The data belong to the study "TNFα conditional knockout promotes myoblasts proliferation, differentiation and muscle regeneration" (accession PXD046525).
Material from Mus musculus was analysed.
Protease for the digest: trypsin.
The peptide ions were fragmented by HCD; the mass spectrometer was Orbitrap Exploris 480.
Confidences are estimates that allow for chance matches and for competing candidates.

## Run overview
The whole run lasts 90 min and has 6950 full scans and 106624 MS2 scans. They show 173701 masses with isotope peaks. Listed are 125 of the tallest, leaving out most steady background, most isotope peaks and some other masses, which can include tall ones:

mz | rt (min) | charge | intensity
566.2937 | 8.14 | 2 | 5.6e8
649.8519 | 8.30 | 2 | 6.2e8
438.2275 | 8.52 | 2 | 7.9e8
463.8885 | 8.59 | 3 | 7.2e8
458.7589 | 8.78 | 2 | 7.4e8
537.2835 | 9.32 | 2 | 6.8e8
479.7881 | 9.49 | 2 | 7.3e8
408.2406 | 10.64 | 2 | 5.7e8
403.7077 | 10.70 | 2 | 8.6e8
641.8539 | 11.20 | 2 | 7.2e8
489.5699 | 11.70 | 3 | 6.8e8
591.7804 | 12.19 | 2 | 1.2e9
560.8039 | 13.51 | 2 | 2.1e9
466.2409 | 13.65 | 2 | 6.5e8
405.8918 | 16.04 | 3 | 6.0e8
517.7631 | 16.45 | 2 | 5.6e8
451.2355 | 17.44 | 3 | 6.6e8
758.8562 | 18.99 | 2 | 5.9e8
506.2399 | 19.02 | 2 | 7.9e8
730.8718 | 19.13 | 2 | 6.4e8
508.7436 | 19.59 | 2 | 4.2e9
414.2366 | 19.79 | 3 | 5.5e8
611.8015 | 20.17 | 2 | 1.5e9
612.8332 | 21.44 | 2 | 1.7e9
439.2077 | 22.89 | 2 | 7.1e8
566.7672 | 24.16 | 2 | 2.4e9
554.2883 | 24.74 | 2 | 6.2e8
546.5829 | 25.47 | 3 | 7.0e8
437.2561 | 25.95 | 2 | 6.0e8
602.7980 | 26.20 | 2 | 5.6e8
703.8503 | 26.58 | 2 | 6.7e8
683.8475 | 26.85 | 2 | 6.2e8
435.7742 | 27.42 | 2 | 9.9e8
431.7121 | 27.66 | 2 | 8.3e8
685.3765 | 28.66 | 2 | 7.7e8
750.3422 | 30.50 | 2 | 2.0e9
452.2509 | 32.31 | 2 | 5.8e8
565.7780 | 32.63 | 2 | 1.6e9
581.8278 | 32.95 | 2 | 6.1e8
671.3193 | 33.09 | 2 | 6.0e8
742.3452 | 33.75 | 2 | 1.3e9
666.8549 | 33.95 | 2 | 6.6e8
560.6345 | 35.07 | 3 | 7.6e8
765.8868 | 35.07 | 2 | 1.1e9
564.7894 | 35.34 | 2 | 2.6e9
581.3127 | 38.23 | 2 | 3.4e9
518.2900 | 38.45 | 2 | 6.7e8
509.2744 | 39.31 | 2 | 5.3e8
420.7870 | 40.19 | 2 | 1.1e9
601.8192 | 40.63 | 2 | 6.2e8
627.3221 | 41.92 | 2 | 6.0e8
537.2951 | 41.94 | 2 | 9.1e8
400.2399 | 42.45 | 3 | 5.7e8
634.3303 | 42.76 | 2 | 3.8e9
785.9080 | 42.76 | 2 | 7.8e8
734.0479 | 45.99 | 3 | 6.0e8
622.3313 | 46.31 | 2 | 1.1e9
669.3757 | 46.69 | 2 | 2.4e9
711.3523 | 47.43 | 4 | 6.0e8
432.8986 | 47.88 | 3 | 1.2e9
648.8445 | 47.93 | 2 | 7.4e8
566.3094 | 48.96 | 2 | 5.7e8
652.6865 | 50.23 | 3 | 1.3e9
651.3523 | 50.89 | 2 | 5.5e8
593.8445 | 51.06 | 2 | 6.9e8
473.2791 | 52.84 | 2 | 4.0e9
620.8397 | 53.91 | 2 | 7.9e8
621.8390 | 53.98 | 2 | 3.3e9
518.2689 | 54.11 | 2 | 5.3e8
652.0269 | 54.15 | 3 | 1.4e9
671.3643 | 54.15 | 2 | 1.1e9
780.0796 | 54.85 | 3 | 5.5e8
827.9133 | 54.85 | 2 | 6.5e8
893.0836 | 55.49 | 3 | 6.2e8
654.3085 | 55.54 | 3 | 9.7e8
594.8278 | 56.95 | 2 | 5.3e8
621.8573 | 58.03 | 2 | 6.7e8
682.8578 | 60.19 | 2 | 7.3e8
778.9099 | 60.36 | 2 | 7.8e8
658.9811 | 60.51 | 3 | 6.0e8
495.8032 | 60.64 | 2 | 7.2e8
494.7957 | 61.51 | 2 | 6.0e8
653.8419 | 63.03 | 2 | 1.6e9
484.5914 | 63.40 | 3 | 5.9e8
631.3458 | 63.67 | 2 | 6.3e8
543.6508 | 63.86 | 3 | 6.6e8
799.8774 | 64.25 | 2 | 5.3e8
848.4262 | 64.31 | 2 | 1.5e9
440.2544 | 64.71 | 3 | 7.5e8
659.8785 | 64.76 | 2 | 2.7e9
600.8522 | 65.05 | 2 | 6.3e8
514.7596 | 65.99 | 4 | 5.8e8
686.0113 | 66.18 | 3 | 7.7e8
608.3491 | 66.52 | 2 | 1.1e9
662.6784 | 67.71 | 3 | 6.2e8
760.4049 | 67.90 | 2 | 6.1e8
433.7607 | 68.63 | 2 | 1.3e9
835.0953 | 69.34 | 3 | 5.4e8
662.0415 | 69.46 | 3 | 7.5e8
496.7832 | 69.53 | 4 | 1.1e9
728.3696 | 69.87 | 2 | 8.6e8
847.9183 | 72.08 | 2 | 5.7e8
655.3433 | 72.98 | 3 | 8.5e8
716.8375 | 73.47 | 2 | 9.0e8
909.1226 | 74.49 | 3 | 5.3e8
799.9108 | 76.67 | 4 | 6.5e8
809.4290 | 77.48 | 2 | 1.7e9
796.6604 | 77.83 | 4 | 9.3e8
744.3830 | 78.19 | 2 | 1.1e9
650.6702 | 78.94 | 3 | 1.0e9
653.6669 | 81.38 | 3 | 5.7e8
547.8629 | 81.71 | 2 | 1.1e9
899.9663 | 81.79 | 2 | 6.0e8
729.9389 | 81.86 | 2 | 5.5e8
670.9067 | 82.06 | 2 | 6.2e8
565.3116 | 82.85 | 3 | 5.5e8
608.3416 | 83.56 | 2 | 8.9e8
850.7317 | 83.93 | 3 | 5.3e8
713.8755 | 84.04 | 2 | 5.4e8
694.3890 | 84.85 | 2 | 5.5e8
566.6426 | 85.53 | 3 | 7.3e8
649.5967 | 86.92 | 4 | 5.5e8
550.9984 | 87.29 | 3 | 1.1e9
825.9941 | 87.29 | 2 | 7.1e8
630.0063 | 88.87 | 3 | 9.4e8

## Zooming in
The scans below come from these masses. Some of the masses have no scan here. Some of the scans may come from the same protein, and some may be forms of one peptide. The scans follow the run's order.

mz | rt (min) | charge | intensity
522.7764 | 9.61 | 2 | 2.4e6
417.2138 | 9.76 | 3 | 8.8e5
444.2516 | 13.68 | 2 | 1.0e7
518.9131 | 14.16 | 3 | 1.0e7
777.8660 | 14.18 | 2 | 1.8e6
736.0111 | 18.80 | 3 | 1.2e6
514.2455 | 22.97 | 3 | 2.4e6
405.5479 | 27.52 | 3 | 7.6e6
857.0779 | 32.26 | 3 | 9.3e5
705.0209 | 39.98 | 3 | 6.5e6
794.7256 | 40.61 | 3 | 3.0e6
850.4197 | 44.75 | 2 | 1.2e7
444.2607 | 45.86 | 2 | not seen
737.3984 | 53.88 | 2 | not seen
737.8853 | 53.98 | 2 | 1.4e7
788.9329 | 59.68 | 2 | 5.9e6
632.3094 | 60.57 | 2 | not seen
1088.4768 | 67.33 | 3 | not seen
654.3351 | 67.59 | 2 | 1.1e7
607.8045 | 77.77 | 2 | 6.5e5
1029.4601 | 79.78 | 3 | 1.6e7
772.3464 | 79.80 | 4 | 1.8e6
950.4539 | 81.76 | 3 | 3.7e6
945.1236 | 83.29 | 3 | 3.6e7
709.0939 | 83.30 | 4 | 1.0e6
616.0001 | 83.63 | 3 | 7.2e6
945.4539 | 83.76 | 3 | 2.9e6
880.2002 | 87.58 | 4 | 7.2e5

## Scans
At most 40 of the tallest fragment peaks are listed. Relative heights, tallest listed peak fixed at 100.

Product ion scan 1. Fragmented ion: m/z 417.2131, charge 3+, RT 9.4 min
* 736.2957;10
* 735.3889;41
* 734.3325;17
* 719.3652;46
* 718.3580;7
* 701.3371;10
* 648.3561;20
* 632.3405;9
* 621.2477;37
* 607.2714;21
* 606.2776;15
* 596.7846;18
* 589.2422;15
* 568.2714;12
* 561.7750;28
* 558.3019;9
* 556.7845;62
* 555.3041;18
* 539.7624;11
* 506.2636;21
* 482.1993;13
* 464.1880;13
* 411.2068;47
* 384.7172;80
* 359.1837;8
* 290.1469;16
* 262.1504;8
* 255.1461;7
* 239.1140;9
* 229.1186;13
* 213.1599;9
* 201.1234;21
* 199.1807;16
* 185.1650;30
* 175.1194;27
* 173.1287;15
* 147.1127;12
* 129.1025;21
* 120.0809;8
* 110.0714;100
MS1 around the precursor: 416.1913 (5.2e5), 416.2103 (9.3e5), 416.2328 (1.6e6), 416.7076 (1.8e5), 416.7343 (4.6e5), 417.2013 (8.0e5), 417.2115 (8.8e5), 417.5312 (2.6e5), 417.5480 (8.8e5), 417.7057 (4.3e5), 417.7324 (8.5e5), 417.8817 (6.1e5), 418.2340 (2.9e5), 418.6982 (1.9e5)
Interpretation: HTQN[+0.9840]GRPWPR [confident]
From: RNA-binding motif, single-stranded-interacting protein 3 (Rbms3, Q8BWL5)
Fragment matches:
imm. H	110.0714
y6++	384.7172
y9++	556.7845
parent-H2O+++	411.2068
y1	175.1194
y8++	506.2636
y4	555.3041
b4-H2O	464.1880
b4	482.1993
b2	239.1140
y2-NH3	255.1461

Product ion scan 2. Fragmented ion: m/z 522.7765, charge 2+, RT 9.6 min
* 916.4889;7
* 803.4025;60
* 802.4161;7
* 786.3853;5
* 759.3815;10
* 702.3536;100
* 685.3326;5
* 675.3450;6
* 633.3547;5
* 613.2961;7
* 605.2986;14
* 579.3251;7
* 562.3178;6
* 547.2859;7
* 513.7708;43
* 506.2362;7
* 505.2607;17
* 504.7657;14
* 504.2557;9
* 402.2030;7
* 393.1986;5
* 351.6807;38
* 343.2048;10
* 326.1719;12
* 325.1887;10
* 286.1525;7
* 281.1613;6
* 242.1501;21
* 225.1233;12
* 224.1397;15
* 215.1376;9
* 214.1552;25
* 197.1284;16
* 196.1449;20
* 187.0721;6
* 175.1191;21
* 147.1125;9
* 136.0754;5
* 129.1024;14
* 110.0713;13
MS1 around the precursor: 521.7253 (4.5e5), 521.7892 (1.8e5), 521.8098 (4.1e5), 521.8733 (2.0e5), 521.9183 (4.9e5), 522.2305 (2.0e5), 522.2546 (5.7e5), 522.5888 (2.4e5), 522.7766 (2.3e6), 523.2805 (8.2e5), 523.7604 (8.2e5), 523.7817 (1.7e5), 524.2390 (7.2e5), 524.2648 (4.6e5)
Interpretation: QLTPTNTNR [confident]
From: Sorting nexin-9 (Snx9, Q91VH2)
Fragment matches:
y6	702.3536
y7	803.4025
parent-H2O++	513.7708
y6++	351.6807
a2	214.1552
y1	175.1191
b2	242.1501
internal LT-H2O	197.1284
b2-H2O	224.1397
y5	605.2986
b3-NH3	326.1719
b2-NH3	225.1233
b3-H2O	325.1887
y4	504.2557
internal LT	215.1376
y8	916.4889
y7++	402.2030
y6-NH3	685.3326
y7-H2O++	393.1986

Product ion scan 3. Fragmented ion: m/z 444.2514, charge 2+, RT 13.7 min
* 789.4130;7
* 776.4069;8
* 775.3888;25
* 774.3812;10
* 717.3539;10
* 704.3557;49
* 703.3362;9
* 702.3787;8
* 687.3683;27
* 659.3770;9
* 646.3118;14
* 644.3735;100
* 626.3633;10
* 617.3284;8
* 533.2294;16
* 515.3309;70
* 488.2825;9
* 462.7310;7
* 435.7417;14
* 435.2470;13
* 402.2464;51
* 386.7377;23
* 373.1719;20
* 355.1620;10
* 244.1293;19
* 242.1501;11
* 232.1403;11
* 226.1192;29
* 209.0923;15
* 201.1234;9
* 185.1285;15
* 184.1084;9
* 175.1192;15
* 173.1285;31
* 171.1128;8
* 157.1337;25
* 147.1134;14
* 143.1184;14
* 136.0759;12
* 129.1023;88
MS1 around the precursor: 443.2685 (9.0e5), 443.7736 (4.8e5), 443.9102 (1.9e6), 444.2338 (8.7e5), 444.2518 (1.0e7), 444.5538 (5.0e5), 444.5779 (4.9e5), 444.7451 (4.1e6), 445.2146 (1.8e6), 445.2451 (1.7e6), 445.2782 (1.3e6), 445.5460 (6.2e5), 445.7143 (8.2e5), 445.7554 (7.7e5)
Interpretation: DKELGLGR [confident]
From: Calpain-1 catalytic subunit (Capn1, O35350)
Fragment matches:
y6	644.3735
y5	515.3309
y4	402.2464
b2-H2O	226.1192
y7++	386.7377
b3	373.1719
b2	244.1293
y1	175.1192
parent-NH3++	435.7417
internal LG-CO	143.1184
parent-H2O++	435.2470
y2	232.1403
b3-H2O	355.1620
y6-H2O	626.3633
internal LG	171.1128

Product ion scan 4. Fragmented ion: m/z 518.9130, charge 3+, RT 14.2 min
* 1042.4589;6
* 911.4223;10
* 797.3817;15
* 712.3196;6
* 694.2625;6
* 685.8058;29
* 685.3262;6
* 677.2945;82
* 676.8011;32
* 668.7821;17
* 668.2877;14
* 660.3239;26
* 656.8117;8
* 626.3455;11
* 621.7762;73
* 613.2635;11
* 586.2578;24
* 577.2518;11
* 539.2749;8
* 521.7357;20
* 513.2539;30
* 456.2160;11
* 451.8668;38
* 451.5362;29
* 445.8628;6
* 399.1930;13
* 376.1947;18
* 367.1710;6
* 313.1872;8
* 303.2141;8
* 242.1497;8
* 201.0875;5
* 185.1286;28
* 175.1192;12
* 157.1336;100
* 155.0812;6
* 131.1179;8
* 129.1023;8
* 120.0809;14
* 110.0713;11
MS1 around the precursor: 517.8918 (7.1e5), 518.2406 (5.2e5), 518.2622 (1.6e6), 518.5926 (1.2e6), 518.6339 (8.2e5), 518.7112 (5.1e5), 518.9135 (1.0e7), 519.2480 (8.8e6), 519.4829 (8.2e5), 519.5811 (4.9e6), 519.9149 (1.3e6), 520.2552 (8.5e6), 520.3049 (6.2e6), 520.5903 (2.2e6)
Interpretation: ALQAEMNHFHSNR [confident]
From: Sorting nexin-9 (Snx9, Q91VH2)
Fragment matches:
a2	157.1336
y11-NH3++	677.2945
y10++	621.7762
y11-H2O++	676.8011
y4	513.2539
y11++	685.8058
b2	185.1286
y5	660.3239
y9++	586.2578
y3	376.1947
y6	797.3817
imm. F	120.0809
y6++	399.1930
y1	175.1192
imm. H	110.0713
y10-NH3++	613.2635
y7++	456.2160
y9-H2O++	577.2518
y7	911.4223
b3	313.1872
internal LQ	242.1497
internal AE	201.0875

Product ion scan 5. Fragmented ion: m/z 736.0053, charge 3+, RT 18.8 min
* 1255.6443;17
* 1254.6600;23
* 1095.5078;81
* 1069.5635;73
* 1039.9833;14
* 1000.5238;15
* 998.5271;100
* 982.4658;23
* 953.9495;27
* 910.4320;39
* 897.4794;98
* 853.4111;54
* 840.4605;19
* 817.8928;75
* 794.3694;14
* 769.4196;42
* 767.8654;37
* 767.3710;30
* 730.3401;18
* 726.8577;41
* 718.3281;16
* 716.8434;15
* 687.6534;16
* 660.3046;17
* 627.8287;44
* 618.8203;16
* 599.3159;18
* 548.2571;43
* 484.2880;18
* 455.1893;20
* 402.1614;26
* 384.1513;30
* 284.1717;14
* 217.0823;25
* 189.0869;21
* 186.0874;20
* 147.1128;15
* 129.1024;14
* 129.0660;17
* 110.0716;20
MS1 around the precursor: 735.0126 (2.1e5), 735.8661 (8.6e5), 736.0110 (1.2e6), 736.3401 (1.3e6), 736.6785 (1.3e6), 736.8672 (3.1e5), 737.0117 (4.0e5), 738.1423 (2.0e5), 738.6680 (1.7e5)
Interpretation: AGGGGSNATTLSHPGFGTSGGSSNK [probable]
From: Bromodomain-containing protein 2 (Brd2, Q7JJ13)
Fragment matches:
y12	1095.5078
y17++	817.8928
y18++	853.4111
y12++	548.2571
y19++	910.4320
y16++	767.3710
y20++	953.9495
y21++	982.4658
internal TS	189.0869
imm. H	110.0716
b3	186.0874
parent-NH3+++	730.3401
y14++	660.3046
b2	129.0660
y1	147.1128
y15++	716.8434
y9	794.3694
y1-H2O	129.1024

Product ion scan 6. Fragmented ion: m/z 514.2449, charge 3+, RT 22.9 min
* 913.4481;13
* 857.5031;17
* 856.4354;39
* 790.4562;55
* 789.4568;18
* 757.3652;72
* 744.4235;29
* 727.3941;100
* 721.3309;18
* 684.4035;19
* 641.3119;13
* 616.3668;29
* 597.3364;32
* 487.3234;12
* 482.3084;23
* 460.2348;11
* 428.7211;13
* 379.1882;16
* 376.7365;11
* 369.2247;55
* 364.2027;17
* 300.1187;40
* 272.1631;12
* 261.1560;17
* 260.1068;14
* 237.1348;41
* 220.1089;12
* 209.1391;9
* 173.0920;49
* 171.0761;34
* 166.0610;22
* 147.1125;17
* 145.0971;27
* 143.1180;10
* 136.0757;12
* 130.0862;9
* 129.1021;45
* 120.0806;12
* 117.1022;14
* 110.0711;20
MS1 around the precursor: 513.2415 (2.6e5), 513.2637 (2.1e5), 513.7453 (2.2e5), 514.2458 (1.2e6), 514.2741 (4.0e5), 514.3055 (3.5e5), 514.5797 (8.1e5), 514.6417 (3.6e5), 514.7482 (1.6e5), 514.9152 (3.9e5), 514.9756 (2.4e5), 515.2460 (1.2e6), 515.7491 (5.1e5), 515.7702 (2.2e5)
Interpretation: VC[+57.0215]EIHFHEIN[+0.9840]NK [possible]
From: RNA-binding protein Musashi homolog 2 (Msi2, Q920Q6) (or a close relative), if the peptide is right
Fragment matches:
y1-H2O	129.1021
imm. H	110.0711
y11++	721.3309
y2	261.1560
y1	147.1125
b2	260.1068
y10++	641.3119
imm. F	120.0806
y1-NH3	130.0862

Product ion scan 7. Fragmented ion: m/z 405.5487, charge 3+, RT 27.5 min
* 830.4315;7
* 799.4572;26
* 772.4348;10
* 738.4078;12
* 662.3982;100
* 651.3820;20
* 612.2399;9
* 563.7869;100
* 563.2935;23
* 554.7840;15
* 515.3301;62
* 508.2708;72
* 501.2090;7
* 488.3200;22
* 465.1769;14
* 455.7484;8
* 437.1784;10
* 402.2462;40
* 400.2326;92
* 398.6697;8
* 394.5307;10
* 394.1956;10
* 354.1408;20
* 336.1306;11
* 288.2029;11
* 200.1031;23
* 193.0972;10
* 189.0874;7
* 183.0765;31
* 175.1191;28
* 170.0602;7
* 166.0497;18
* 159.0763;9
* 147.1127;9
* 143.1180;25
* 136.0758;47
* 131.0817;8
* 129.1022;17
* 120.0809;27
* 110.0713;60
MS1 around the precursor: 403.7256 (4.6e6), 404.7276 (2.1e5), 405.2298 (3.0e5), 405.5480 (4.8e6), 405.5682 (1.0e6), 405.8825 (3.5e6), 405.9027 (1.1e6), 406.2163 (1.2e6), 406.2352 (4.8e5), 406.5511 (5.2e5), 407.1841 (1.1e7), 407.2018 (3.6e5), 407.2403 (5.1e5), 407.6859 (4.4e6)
Interpretation: AQSEHFINLR [confident]
From: Calpain-1 catalytic subunit (Capn1, O35350)
Fragment matches:
y5	662.3982
y9-NH3++	563.7869
y6++	400.2326
y8++	508.2708
y4	515.3301
imm. H	110.0713
y3	402.2462
b2-NH3	183.0765
y1	175.1191
imm. F	120.0809
y6	799.4572
b2	200.1031
y9-H2O++	563.2935
internal SEH	354.1408
internal SEH-H2O	336.1306
y2	288.2029
y7-H2O++	455.7484
internal SEHF	501.2090

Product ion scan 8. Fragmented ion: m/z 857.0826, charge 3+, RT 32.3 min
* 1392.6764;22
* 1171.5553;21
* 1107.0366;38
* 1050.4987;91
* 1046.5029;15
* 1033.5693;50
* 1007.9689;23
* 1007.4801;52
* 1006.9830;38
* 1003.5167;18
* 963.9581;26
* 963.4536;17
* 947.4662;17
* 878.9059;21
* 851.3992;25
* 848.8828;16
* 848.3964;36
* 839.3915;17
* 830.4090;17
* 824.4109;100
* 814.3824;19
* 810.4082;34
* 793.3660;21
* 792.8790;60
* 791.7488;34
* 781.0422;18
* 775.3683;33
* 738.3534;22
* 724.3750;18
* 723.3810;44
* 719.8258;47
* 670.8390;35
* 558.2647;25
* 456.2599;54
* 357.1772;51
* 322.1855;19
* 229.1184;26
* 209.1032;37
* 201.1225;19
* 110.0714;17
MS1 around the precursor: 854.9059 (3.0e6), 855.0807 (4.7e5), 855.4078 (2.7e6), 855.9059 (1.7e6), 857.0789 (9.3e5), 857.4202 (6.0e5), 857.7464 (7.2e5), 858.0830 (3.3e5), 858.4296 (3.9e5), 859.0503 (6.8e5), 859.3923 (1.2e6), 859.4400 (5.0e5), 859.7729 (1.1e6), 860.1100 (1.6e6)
Interpretation: VEQLSSGLEHDNLEAHSPEQPPR [probable]
From: Pyridoxal-dependent decarboxylase domain-containing protein 1 (Pdxdc1, Q99K01)
Fragment matches:
y19++	1050.4987
y18++ M+1	1007.4801
b3	357.1772
y6	723.3810
y18++	1006.9830
y20++	1107.0366
y7	810.4082
b18-NH3++	963.9581
b2	229.1184
parent-NH3+++	851.3992
y20+++	738.3534
a2	201.1225
y21+++	781.0422
y8	947.4662
y17++	963.4536
imm. H	110.0714

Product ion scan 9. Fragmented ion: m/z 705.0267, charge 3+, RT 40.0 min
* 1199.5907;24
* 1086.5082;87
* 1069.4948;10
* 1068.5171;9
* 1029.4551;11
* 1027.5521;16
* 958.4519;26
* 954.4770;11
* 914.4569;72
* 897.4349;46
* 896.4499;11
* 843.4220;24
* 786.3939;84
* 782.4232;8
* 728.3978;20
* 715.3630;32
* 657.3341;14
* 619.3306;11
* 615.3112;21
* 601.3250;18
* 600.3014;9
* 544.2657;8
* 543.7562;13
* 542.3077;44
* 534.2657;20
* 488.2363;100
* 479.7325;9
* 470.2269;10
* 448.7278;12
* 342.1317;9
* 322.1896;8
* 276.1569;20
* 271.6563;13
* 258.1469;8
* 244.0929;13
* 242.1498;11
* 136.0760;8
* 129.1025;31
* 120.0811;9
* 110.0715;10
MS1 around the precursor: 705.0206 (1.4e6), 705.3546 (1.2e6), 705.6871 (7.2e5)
Interpretation: KAGTQELDDQIQANLPDEK [probable]
From: Calpain-1 catalytic subunit (Capn1, O35350)
Fragment matches:
y4	488.2363
b10	1086.5082
y7	786.3939
y8	914.4569
y8-NH3	897.4349
y6	715.3630
y1-H2O	129.1025
b9	958.4519
b11	1199.5907
b8	843.4220
b6	615.3112
y2	276.1569
b7	728.3978
y5	601.3250
y9	1027.5521
b10++	543.7562
internal DQ	244.0929
y8-H2O++	448.7278
y8-H2O	896.4499
internal QI	242.1498
b10-NH3	1069.4948
y4-H2O	470.2269
b11++	600.3014
b9++	479.7325
internal PDE	342.1317
b3-H2O++	120.0811
y2-H2O	258.1469

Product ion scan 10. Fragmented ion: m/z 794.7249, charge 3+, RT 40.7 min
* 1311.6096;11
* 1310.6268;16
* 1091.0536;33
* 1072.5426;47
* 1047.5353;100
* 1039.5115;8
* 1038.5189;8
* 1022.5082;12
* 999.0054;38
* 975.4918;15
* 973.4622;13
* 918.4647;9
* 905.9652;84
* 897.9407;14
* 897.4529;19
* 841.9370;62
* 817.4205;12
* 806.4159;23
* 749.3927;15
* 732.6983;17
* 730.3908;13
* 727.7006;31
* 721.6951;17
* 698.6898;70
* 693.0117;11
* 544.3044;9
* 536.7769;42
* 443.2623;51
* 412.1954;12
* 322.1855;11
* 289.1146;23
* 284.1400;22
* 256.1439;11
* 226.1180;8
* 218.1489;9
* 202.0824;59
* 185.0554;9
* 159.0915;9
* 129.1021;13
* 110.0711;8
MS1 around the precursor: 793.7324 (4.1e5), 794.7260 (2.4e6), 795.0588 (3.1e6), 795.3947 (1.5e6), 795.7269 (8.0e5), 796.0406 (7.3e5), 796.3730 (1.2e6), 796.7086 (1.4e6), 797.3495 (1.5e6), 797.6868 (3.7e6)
Interpretation: SNSPWQANRPTAPGTSWTPQAK [confident]
From: Cyclin-G-associated kinase (Gak, Q99KY4)
Fragment matches:
y19++	1047.5353
y17++	905.9652
y19+++	698.6898
y16++	841.9370
b2	202.0824
y4	443.2623
y10	1072.5426
y10++	536.7769
y18++	999.0054
y20++	1091.0536
y20+++	727.7006
y15++	806.4159
b3	289.1146
internal PW	284.1400
y17-NH3++	897.4529
b12	1310.6268
y9	975.4918
y14++	749.3927
y6	730.3908
y1-H2O	129.1021
y7	817.4205
internal PWQ	412.1954
internal PW-CO	256.1439
y2	218.1489
imm. W	159.0915
y5	544.3044
y8	918.4647
b2-NH3	185.0554
y19-H2O++	1038.5189
internal PQ	226.1180

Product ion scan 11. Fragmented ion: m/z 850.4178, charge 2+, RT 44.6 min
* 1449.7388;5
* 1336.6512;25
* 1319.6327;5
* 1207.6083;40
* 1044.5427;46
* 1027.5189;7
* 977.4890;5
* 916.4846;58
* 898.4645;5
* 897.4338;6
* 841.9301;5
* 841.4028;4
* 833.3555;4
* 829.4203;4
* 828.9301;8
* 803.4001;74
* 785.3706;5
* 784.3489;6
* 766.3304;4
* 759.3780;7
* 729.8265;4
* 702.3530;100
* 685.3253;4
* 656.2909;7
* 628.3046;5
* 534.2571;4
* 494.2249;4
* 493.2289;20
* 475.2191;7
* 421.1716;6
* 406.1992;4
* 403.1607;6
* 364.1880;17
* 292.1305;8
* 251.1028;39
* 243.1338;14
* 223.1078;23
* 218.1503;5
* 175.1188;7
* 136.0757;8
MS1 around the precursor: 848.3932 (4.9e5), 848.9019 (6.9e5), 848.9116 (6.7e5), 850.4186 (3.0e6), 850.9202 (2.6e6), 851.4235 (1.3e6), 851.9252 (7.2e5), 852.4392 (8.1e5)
Compared with scan 2, this peptide measures about 655.28 Da heavier. Recurring here: that scan's y1, y6, y7 and y8. Shifted by that mass: that scan's b2 to 897.4338 (b7 here).
Interpretation: SYIEYQLTPTNTNR [confident]
From: Sorting nexin-9 (Snx9, Q91VH2)
Fragment matches:
y6	702.3530
y7	803.4001
y8	916.4846
y9	1044.5427
y10	1207.6083
b2	251.1028
y11	1336.6512
a2	223.1078
b4	493.2289
b3	364.1880
internal IE	243.1338
imm. Y	136.0757
internal YQ	292.1305
b5	656.2909
y1	175.1188
y9-NH3	1027.5189
b4-H2O	475.2191
b6	784.3489
internal EYQ	421.1716
internal EYQ-H2O	403.1607
b7	897.4338
y12	1449.7388
y11-NH3	1319.6327
internal YIE	406.1992
internal IEYQ	534.2571
y6-NH3	685.3253

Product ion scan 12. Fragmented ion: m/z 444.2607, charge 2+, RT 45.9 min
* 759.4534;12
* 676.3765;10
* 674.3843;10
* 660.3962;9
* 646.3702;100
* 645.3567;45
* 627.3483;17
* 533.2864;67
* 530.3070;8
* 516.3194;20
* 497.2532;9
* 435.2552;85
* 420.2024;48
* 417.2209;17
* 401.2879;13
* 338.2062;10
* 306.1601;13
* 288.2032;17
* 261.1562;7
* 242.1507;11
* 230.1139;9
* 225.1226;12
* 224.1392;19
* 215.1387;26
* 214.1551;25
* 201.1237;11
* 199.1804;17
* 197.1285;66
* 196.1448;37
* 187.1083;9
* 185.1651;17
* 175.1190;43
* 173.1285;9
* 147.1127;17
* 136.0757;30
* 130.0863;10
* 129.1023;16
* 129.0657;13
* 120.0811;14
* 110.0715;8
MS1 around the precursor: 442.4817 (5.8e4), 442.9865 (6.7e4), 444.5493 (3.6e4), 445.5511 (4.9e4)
Interpretation: QLLLNMR [confident]
From: Tyrosine-protein phosphatase non-receptor type 2 (Ptpn2, Q06180)
Fragment matches:
y5	646.3702
parent-H2O++	435.2552
y4	533.2864
y3	420.2024
y1	175.1190
a2	214.1551
b2-H2O	224.1392
y2	306.1601
b2-NH3	225.1226
y6	759.4534
b2	242.1507
b3-NH3	338.2062

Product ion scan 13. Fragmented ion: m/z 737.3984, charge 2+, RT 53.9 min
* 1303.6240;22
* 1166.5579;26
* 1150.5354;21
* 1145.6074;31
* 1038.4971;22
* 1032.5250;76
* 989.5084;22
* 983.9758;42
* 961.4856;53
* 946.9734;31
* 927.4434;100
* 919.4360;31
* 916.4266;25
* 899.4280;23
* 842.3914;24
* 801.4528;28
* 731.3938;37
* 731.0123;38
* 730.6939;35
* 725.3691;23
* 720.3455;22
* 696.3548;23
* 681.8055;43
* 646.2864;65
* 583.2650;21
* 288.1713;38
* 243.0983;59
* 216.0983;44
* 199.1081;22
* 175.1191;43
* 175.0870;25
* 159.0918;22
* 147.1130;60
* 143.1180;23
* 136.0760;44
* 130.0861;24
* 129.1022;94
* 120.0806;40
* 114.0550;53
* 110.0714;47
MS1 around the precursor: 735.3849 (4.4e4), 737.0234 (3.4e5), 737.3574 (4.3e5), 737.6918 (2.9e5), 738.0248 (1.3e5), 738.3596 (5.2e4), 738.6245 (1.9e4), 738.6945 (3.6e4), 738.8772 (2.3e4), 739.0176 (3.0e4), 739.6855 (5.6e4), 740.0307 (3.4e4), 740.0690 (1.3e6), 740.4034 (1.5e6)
Interpretation: SGALLAC[+57.0215]GIVNSGVR [probable]
From: 26S proteasome non-ATPase regulatory subunit 2 (Psmd2, Q8VDM4)
Fragment matches:
y10	1032.5250
y9	961.4856
b3	216.0983
y1	175.1191
y11	1145.6074
y8	801.4528

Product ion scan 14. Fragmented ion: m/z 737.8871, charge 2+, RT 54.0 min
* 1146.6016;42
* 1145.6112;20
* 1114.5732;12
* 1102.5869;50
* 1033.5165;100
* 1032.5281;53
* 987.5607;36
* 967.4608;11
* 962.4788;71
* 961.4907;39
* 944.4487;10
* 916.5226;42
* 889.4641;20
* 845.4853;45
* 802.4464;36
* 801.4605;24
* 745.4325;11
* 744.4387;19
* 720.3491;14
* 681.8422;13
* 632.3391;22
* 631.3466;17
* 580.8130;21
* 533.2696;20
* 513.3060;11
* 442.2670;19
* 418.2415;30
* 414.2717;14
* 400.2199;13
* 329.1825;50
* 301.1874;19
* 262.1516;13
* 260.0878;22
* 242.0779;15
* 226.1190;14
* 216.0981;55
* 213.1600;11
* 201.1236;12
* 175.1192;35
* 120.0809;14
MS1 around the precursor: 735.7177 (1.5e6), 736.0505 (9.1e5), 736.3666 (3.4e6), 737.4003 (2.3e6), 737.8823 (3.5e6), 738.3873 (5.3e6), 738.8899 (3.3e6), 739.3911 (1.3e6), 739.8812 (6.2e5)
Compared with scan 13, this peptide measures about 0.98 Da heavier. Shared peaks include scan 13's b3 and y1. Moved by the same mass: scan 13's y8 to 802.4464, y9 to 962.4788, y10 to 1033.5165, y11 to 1146.6016.
Interpretation: SGALLAC[+57.0215]GIVN[+0.9840]SGVR [confident]
From: 26S proteasome non-ATPase regulatory subunit 2 (Psmd2, Q8VDM4)
Fragment matches:
y10	1033.5165
y9	962.4788
b3	216.0981
b4	329.1825
y11	1146.6016
y8	802.4464
y1	175.1192
y4	418.2415
internal N[+0.9840]SG	260.0878
y6	632.3391
y5	533.2696
b5	442.2670
a4	301.1874
internal N[+0.9840]SG-H2O	242.0779
a5	414.2717
y7	745.4325
internal IV	213.1600
b6	513.3060

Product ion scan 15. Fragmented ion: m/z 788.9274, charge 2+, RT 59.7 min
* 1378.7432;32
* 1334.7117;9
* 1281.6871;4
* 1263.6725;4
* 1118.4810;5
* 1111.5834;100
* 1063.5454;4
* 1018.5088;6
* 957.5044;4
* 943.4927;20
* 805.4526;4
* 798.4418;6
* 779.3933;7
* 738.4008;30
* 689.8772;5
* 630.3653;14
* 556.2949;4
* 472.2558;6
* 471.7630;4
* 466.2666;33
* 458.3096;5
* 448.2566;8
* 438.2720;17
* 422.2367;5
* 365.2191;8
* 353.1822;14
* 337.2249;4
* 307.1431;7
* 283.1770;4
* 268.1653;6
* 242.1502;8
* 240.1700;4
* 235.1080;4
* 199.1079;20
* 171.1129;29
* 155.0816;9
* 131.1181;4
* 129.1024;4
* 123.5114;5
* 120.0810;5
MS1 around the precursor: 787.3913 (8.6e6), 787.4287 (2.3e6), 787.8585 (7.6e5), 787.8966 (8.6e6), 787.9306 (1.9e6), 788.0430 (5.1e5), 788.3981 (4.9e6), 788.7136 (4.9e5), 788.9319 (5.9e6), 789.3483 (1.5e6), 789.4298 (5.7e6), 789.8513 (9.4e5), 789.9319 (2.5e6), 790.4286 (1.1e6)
Interpretation: TPPGIPAPSEPLLC[+57.0215]K [confident]
From: RNA-binding motif, single-stranded-interacting protein 3 (Rbms3, Q8BWL5)
Fragment matches:
y10	1111.5834
b5	466.2666
y13	1378.7432
y14++	738.4008
a2	171.1129
y8	943.4927
b2	199.1079
a5	438.2720
y5	630.3653
b4	353.1822
internal PG	155.0816
internal PPGI	365.2191
b5-H2O	448.2566
y2	307.1431
a3	268.1653
y13++	689.8772
y1-H2O	129.1024
y12	1281.6871
y10++	556.2949
y12-H2O	1263.6725

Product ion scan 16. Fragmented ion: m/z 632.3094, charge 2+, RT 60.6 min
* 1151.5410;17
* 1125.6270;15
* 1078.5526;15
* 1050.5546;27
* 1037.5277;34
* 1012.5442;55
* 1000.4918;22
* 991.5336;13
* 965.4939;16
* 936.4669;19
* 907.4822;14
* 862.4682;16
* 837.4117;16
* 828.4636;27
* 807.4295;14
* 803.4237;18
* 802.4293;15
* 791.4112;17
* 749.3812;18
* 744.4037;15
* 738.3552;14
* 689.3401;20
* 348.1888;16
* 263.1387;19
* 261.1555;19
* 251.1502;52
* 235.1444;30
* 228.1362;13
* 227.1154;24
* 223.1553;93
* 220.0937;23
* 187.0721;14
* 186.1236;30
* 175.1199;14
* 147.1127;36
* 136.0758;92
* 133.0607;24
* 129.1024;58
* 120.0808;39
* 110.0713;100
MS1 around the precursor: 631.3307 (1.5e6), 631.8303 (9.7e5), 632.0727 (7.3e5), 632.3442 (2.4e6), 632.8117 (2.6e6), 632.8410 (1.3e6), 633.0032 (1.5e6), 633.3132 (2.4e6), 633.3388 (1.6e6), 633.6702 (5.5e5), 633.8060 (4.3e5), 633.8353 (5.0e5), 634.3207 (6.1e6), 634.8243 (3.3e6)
Interpretation: HITSEEFC[+57.0215]LK [unlikely] / VYYVSEMMLK picked at isotope +1 [unlikely]
The fragments do not clearly separate these candidates.
From: Phosphatidylinositol-3,5-bisphosphate 3-phosphatase MTMR14 (Mtmr14, Q8VEL2), if the peptide is right
Fragment matches, assuming the first:
imm. H	110.0713
a2	223.1553
y1-H2O	129.1024
b2	251.1502
imm. F	120.0808
y1	147.1127

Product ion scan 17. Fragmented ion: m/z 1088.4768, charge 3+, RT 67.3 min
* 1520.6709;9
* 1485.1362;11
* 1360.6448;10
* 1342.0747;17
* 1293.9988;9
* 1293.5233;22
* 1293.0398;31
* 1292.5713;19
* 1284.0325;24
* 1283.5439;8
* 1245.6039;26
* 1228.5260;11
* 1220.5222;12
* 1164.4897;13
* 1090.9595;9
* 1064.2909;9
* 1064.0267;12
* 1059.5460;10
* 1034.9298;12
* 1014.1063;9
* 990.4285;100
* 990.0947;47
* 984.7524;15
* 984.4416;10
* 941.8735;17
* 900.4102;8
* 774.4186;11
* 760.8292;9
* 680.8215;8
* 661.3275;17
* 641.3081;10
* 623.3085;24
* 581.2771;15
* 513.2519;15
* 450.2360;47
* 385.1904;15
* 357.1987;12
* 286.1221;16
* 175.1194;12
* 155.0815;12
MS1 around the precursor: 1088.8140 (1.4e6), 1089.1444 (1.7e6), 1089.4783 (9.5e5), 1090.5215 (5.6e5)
Interpretation: unassigned

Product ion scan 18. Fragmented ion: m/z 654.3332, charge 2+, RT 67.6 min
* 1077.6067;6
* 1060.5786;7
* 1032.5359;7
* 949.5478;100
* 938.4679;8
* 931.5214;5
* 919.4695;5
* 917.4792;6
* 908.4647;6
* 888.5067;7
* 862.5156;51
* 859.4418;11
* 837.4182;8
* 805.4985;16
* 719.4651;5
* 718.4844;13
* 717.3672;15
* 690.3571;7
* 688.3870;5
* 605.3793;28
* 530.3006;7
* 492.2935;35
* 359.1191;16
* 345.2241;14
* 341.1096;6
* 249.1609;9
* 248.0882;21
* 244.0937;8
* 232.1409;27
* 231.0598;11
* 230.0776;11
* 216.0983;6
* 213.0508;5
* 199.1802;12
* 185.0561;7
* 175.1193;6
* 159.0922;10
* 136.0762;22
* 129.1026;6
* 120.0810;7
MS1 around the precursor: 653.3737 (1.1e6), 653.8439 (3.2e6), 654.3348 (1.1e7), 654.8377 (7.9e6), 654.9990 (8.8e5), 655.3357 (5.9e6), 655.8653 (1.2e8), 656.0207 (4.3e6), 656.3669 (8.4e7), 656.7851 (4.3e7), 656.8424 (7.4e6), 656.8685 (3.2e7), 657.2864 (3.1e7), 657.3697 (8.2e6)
Interpretation: unassigned
Several fragments fit a peptide of similar m/z: DNQSGSLLFIGR, charge 2, m/z 653.84; its peaks: y1 175.1193, b2 230.0776, y2 232.1409, y3 345.2241, y4 492.2935, y5 605.3793, y7 805.4985, y8 862.5156, y9 949.5478, y10 1077.6067

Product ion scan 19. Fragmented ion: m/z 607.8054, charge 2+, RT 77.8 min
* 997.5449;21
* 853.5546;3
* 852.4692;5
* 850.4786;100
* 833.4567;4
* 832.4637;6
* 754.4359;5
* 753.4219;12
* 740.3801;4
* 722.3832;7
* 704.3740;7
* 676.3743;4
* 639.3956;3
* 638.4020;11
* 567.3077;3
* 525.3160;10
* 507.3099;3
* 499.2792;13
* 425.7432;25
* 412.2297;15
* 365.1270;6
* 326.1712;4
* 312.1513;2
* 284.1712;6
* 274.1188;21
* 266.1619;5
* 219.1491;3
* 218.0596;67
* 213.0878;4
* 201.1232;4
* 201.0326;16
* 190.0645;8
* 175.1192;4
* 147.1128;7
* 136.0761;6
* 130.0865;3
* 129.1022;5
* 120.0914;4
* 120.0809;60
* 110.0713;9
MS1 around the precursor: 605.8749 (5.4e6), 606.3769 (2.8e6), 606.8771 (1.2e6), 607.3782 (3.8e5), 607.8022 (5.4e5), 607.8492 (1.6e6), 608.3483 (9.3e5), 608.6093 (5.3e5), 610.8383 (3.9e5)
Interpretation: GC[+57.0215]FPDIIGAHK [confident]
From: Sorting nexin-9 (Snx9, Q91VH2)
Fragment matches:
y8	850.4786
b2	218.0596
imm. F	120.0809
y8++	425.7432
y9	997.5449
y4	412.2297
y9++	499.2792
y7	753.4219
y6	638.4020
y5	525.3160
imm. H	110.0713
a2	190.0645
y1	147.1128
y8-H2O	832.4637
y2	284.1712
b3	365.1270
y1-H2O	129.1022
y2-H2O	266.1619
internal PDI	326.1712
y8-NH3	833.4567
internal PD	213.0878
y1-NH3	130.0865

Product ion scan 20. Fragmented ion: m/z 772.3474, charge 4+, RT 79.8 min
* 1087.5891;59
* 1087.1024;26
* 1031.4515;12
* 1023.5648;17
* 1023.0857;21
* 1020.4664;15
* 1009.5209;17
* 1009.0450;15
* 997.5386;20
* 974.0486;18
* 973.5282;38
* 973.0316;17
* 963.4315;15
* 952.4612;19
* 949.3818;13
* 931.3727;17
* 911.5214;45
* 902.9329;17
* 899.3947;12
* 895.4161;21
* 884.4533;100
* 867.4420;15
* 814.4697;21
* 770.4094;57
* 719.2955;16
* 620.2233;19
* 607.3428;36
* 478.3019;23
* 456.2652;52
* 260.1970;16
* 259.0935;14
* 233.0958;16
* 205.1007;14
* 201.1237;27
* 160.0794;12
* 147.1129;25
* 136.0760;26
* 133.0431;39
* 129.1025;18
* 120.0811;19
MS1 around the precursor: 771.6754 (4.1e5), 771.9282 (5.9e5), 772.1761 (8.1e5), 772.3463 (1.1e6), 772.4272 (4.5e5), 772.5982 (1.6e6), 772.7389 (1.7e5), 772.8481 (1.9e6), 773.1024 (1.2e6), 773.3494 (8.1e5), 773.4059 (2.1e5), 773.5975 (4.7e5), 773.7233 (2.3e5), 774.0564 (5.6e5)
Interpretation: MTEEEVETVLAGHEDSN[+0.9840]GC[+57.0215]INYEAFLK [probable]
From: Myosin light chain 6B (Myl6b, Q8CI43)
Fragment matches:
y7	884.4533
y6	770.4094
imm. C(cam)	133.0431
y5	607.3428
internal TV	201.1237
imm. Y	136.0760
y1	147.1129
y4	478.3019
y8	997.5386
b5	620.2233
imm. F	120.0811
y1-H2O	129.1025
b8-H2O	931.3727
b6	719.2955
b2	233.0958
y2	260.1970
a2	205.1007
internal EE	259.0935
b8	949.3818
y15++	899.3947

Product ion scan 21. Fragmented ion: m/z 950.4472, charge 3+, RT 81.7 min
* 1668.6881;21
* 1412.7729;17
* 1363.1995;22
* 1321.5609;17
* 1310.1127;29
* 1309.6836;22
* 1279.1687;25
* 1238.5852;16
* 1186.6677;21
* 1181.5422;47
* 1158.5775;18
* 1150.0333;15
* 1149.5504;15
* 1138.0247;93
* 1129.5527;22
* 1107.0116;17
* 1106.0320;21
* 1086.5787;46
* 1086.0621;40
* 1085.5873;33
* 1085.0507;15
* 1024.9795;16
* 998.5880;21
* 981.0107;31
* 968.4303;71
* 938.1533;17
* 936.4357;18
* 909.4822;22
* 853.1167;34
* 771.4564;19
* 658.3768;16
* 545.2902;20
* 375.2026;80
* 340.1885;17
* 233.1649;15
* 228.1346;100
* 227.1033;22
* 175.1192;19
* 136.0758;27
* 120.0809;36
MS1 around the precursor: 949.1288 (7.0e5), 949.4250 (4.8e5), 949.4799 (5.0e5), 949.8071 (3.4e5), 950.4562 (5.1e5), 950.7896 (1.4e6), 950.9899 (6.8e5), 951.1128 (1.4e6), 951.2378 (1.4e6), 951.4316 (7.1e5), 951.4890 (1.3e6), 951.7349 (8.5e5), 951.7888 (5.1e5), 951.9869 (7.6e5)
Interpretation: LNFLSPELPAVAEFSTNETM[+15.9949]GHSADR [possible]
From: Trifunctional enzyme subunit beta, mitochondrial (Hadhb, Q99JY0), if the peptide is right
Fragment matches:
b2	228.1346
y21++	1138.0247
b3	375.2026
y18++	968.4303
y22++	1181.5422
imm. F	120.0809
internal PE	227.1033
y15	1668.6881
y1	175.1192
y18-CH4SO++	936.4357
internal PEL	340.1885
y12	1321.5609
y19++	1024.9795

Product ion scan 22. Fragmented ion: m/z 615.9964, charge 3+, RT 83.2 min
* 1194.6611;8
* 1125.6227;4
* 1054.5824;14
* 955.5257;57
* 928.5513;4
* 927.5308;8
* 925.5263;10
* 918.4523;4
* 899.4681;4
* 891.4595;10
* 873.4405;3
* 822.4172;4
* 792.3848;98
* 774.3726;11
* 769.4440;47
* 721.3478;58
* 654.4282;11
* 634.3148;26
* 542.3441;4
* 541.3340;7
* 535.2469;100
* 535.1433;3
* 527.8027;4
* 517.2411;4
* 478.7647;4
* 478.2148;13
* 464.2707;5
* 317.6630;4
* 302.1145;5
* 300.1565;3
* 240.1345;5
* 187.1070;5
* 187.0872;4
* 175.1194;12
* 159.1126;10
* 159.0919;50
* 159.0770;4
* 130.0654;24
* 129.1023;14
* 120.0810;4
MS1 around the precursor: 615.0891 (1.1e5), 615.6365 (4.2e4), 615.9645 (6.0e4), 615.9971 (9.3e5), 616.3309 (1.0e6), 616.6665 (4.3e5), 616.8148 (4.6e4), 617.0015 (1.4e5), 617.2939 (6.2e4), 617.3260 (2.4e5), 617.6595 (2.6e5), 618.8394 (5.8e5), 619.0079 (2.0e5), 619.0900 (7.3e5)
Interpretation: KIDALLDWVASVGSSER [confident]
From: Actin cross-linking family 7 (Macf1, B1ARU4)
Fragment matches:
y5	535.2469
y8	792.3848
y7	721.3478
b8	955.5257
imm. W	159.0919
b7	769.4440
y6	634.3148
b9	1054.5824
y1	175.1194
b6	654.4282
y8-H2O	774.3726
internal SV-CO	159.1126
y9	891.4595
b11-H2O	1194.6611
a8	927.5308
b5	541.3340
internal DW	302.1145
internal SV	187.1070
b10	1125.6227
internal AS	159.0770
y5-H2O	517.2411
y6++	317.6630
b9++	527.8027
internal IDA	300.1565
y9-H2O	873.4405

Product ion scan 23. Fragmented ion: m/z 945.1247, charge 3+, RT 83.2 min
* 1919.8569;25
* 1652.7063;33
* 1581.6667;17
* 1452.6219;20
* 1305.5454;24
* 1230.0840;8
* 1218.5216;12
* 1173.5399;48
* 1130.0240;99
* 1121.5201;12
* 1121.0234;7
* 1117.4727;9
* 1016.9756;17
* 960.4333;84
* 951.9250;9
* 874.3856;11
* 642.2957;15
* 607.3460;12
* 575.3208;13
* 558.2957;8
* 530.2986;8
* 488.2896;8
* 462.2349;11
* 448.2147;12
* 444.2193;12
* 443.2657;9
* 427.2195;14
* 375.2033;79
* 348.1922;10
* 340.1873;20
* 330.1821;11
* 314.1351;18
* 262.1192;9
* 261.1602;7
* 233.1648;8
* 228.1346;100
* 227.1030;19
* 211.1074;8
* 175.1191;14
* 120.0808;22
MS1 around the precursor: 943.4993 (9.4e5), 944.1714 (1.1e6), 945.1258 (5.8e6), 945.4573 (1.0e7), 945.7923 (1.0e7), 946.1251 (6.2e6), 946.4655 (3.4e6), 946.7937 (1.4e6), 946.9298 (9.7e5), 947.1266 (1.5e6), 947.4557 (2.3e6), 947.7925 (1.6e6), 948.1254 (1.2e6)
Interpretation: LNFLSPELPAVAEFSTNETMGHSADR [confident]
From: Trifunctional enzyme subunit beta, mitochondrial (Hadhb, Q99JY0)
Fragment matches:
b2	228.1346
y21++	1130.0240
y18++	960.4333
b3	375.2033
y22++	1173.5399
y15	1652.7063
y18	1919.8569
y12	1305.5454
imm. F	120.0808
y13	1452.6219
internal PEL	340.1873
internal PE	227.1030
internal SPE	314.1351
y14	1581.6667
y19++	1016.9756
y6	642.2957
internal LSPE	427.2195
y1	175.1191
b5	575.3208
y21-NH3++	1121.5201
internal PELPAV	607.3460
y11	1218.5216
y4	448.2147
y8	874.3856
internal FLS-H2O	330.1821
internal NFLS	462.2349
internal FLS	348.1922
y18-NH3++	951.9250
y10	1117.4727
internal NF	262.1192
b4	488.2896
y23++	1230.0840
b5-NH3	558.2957
b2-NH3	211.1074
internal FL-CO	233.1648
internal FL	261.1602
y21-H2O++	1121.0234

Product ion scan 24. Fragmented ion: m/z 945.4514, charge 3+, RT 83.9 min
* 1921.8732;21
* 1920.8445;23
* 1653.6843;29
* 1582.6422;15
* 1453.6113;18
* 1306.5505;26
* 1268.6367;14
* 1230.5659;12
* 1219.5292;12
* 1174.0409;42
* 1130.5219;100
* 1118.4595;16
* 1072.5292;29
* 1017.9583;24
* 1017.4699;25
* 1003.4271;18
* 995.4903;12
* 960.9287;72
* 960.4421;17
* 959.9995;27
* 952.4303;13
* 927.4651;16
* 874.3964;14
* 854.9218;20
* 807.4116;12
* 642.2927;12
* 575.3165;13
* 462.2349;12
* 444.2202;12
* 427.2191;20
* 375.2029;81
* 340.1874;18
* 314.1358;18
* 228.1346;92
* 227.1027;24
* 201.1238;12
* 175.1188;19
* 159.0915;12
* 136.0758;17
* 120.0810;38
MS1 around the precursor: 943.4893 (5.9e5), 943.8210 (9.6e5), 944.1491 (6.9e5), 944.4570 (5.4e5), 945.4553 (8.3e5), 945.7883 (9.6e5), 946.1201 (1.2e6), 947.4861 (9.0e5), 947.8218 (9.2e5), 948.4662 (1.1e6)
Relative to scan 23, this peptide measures about 0.98 Da heavier. Shared peaks include that scan's b2, b3, b5, y1, y6 and y8. Moved by the same mass: that scan's y10 to 1118.4595, y12 to 1306.5505, y13 to 1453.6113, y14 to 1582.6422, y15 to 1653.6843.
Interpretation: LNFLSPELPAVAEFSTN[+0.9840]ETMGHSADR [confident]
From: Trifunctional enzyme subunit beta, mitochondrial (Hadhb, Q99JY0)
Fragment matches:
y21++	1130.5219
b2	228.1346
b3	375.2029
y18++	960.9287
y22++	1174.0409
imm. F	120.0810
y15	1653.6843
y12	1306.5505
y19++	1017.4699
internal PE	227.1027
y18	1920.8445
internal LSPE	427.2191
y1	175.1188
y13	1453.6113
internal PEL	340.1874
internal SPE	314.1358
y9	1003.4271
y10	1118.4595
y14	1582.6422
y8	874.3964
b5	575.3165
y23++	1230.5659
internal NFLS	462.2349
internal LS	201.1238
y6	642.2927

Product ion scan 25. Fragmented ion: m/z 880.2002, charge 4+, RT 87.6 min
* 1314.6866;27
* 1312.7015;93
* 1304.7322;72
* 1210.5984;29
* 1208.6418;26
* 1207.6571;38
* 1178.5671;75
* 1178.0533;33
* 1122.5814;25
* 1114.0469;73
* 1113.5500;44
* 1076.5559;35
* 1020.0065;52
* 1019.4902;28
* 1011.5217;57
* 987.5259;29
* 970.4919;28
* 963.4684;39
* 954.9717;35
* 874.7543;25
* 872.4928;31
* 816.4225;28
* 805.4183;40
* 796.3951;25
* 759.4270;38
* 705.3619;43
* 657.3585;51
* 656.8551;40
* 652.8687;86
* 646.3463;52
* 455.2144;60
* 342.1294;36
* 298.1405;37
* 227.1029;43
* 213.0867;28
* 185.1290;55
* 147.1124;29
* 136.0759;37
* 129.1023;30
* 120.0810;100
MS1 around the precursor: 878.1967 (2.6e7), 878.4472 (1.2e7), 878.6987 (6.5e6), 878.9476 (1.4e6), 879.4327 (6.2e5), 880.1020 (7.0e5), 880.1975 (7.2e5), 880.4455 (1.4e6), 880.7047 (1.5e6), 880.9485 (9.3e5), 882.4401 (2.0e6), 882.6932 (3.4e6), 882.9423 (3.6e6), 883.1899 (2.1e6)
Interpretation: KAEKDELVGVMIFSTMEPEAPDLDLIEIEQK [probable]
From: Sorting nexin-9 (Snx9, Q91VH2)
Fragment matches:
imm. F	120.0810
y11	1312.7015
y5	646.3463
b12++	657.3585
y11++	656.8551
y14++	805.4183
y6	759.4270
internal PEA	298.1405
b17++	954.9717
y7	872.4928
y1-H2O	129.1023
y8	987.5259
y1	147.1124
y8-NH3	970.4919
b15-NH3++	816.4225

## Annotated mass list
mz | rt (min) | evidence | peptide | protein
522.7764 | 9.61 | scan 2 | QLTPTNTNR | Snx9
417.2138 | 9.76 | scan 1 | HTQN[+0.9840]GRPWPR | Rbms3
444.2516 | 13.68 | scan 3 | DKELGLGR | Capn1
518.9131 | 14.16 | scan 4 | ALQAEMNHFHSNR | Snx9
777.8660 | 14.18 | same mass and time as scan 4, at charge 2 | ALQAEMNHFHSNR | Snx9
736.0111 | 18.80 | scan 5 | AGGGGSNATTLSHPGFGTSGGSSNK | Brd2
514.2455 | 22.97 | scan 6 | VC[+57.0215]EIHFHEIN[+0.9840]NK (uncertain) | Msi2 (or a close relative), if the peptide is right
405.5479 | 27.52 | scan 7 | AQSEHFINLR | Capn1
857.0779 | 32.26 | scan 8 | VEQLSSGLEHDNLEAHSPEQPPR | Pdxdc1
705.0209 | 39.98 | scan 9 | KAGTQELDDQIQANLPDEK | Capn1
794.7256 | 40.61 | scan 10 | SNSPWQANRPTAPGTSWTPQAK | Gak
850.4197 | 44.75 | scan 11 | SYIEYQLTPTNTNR | Snx9
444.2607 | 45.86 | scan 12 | QLLLNMR | Ptpn2
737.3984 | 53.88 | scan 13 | SGALLAC[+57.0215]GIVNSGVR | Psmd2
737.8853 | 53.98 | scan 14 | SGALLAC[+57.0215]GIVN[+0.9840]SGVR | Psmd2
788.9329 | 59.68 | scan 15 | TPPGIPAPSEPLLC[+57.0215]K | Rbms3
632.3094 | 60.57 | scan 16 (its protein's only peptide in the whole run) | HITSEEFC[+57.0215]LK (only a guess) | Mtmr14, if the peptide is right (rests on one peptide)
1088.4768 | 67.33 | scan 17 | not assigned | -
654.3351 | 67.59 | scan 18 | not assigned | -
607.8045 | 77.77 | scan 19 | GC[+57.0215]FPDIIGAHK | Snx9
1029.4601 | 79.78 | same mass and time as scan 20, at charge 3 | MTEEEVETVLAGHEDSN[+0.9840]GC[+57.0215]INYEAFLK | Myl6b
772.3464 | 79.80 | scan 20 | MTEEEVETVLAGHEDSN[+0.9840]GC[+57.0215]INYEAFLK | Myl6b
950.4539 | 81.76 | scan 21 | LNFLSPELPAVAEFSTNETM[+15.9949]GHSADR (only a guess) | Hadhb, if the peptide is right
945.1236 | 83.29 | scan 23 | LNFLSPELPAVAEFSTNETMGHSADR | Hadhb
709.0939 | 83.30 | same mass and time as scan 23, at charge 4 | LNFLSPELPAVAEFSTNETMGHSADR | Hadhb
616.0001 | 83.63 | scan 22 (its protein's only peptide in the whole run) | KIDALLDWVASVGSSER | Macf1 (rests on one peptide)
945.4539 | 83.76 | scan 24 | LNFLSPELPAVAEFSTN[+0.9840]ETMGHSADR | Hadhb
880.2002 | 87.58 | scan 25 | KAEKDELVGVMIFSTMEPEAPDLDLIEIEQK | Snx9

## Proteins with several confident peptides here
- Scans 1 and 15: 2 peptides of RNA-binding motif, single-stranded-interacting protein 3 (Rbms3, Q8BWL5). These scans cover residues 202-216 and 231-240 of its 431 residues.
- Scans 2, 4, 11, 19 and 25: 5 peptides of Sorting nexin-9 (Snx9, Q91VH2). These scans cover residues 268-281, 368-398, 501-511 and 547-559 of its 595 residues.
- Scans 3, 7 and 9: 3 peptides of Calpain-1 catalytic subunit (Capn1, O35350). These scans cover residues 23-30, 471-480 and 517-535 of its 713 residues.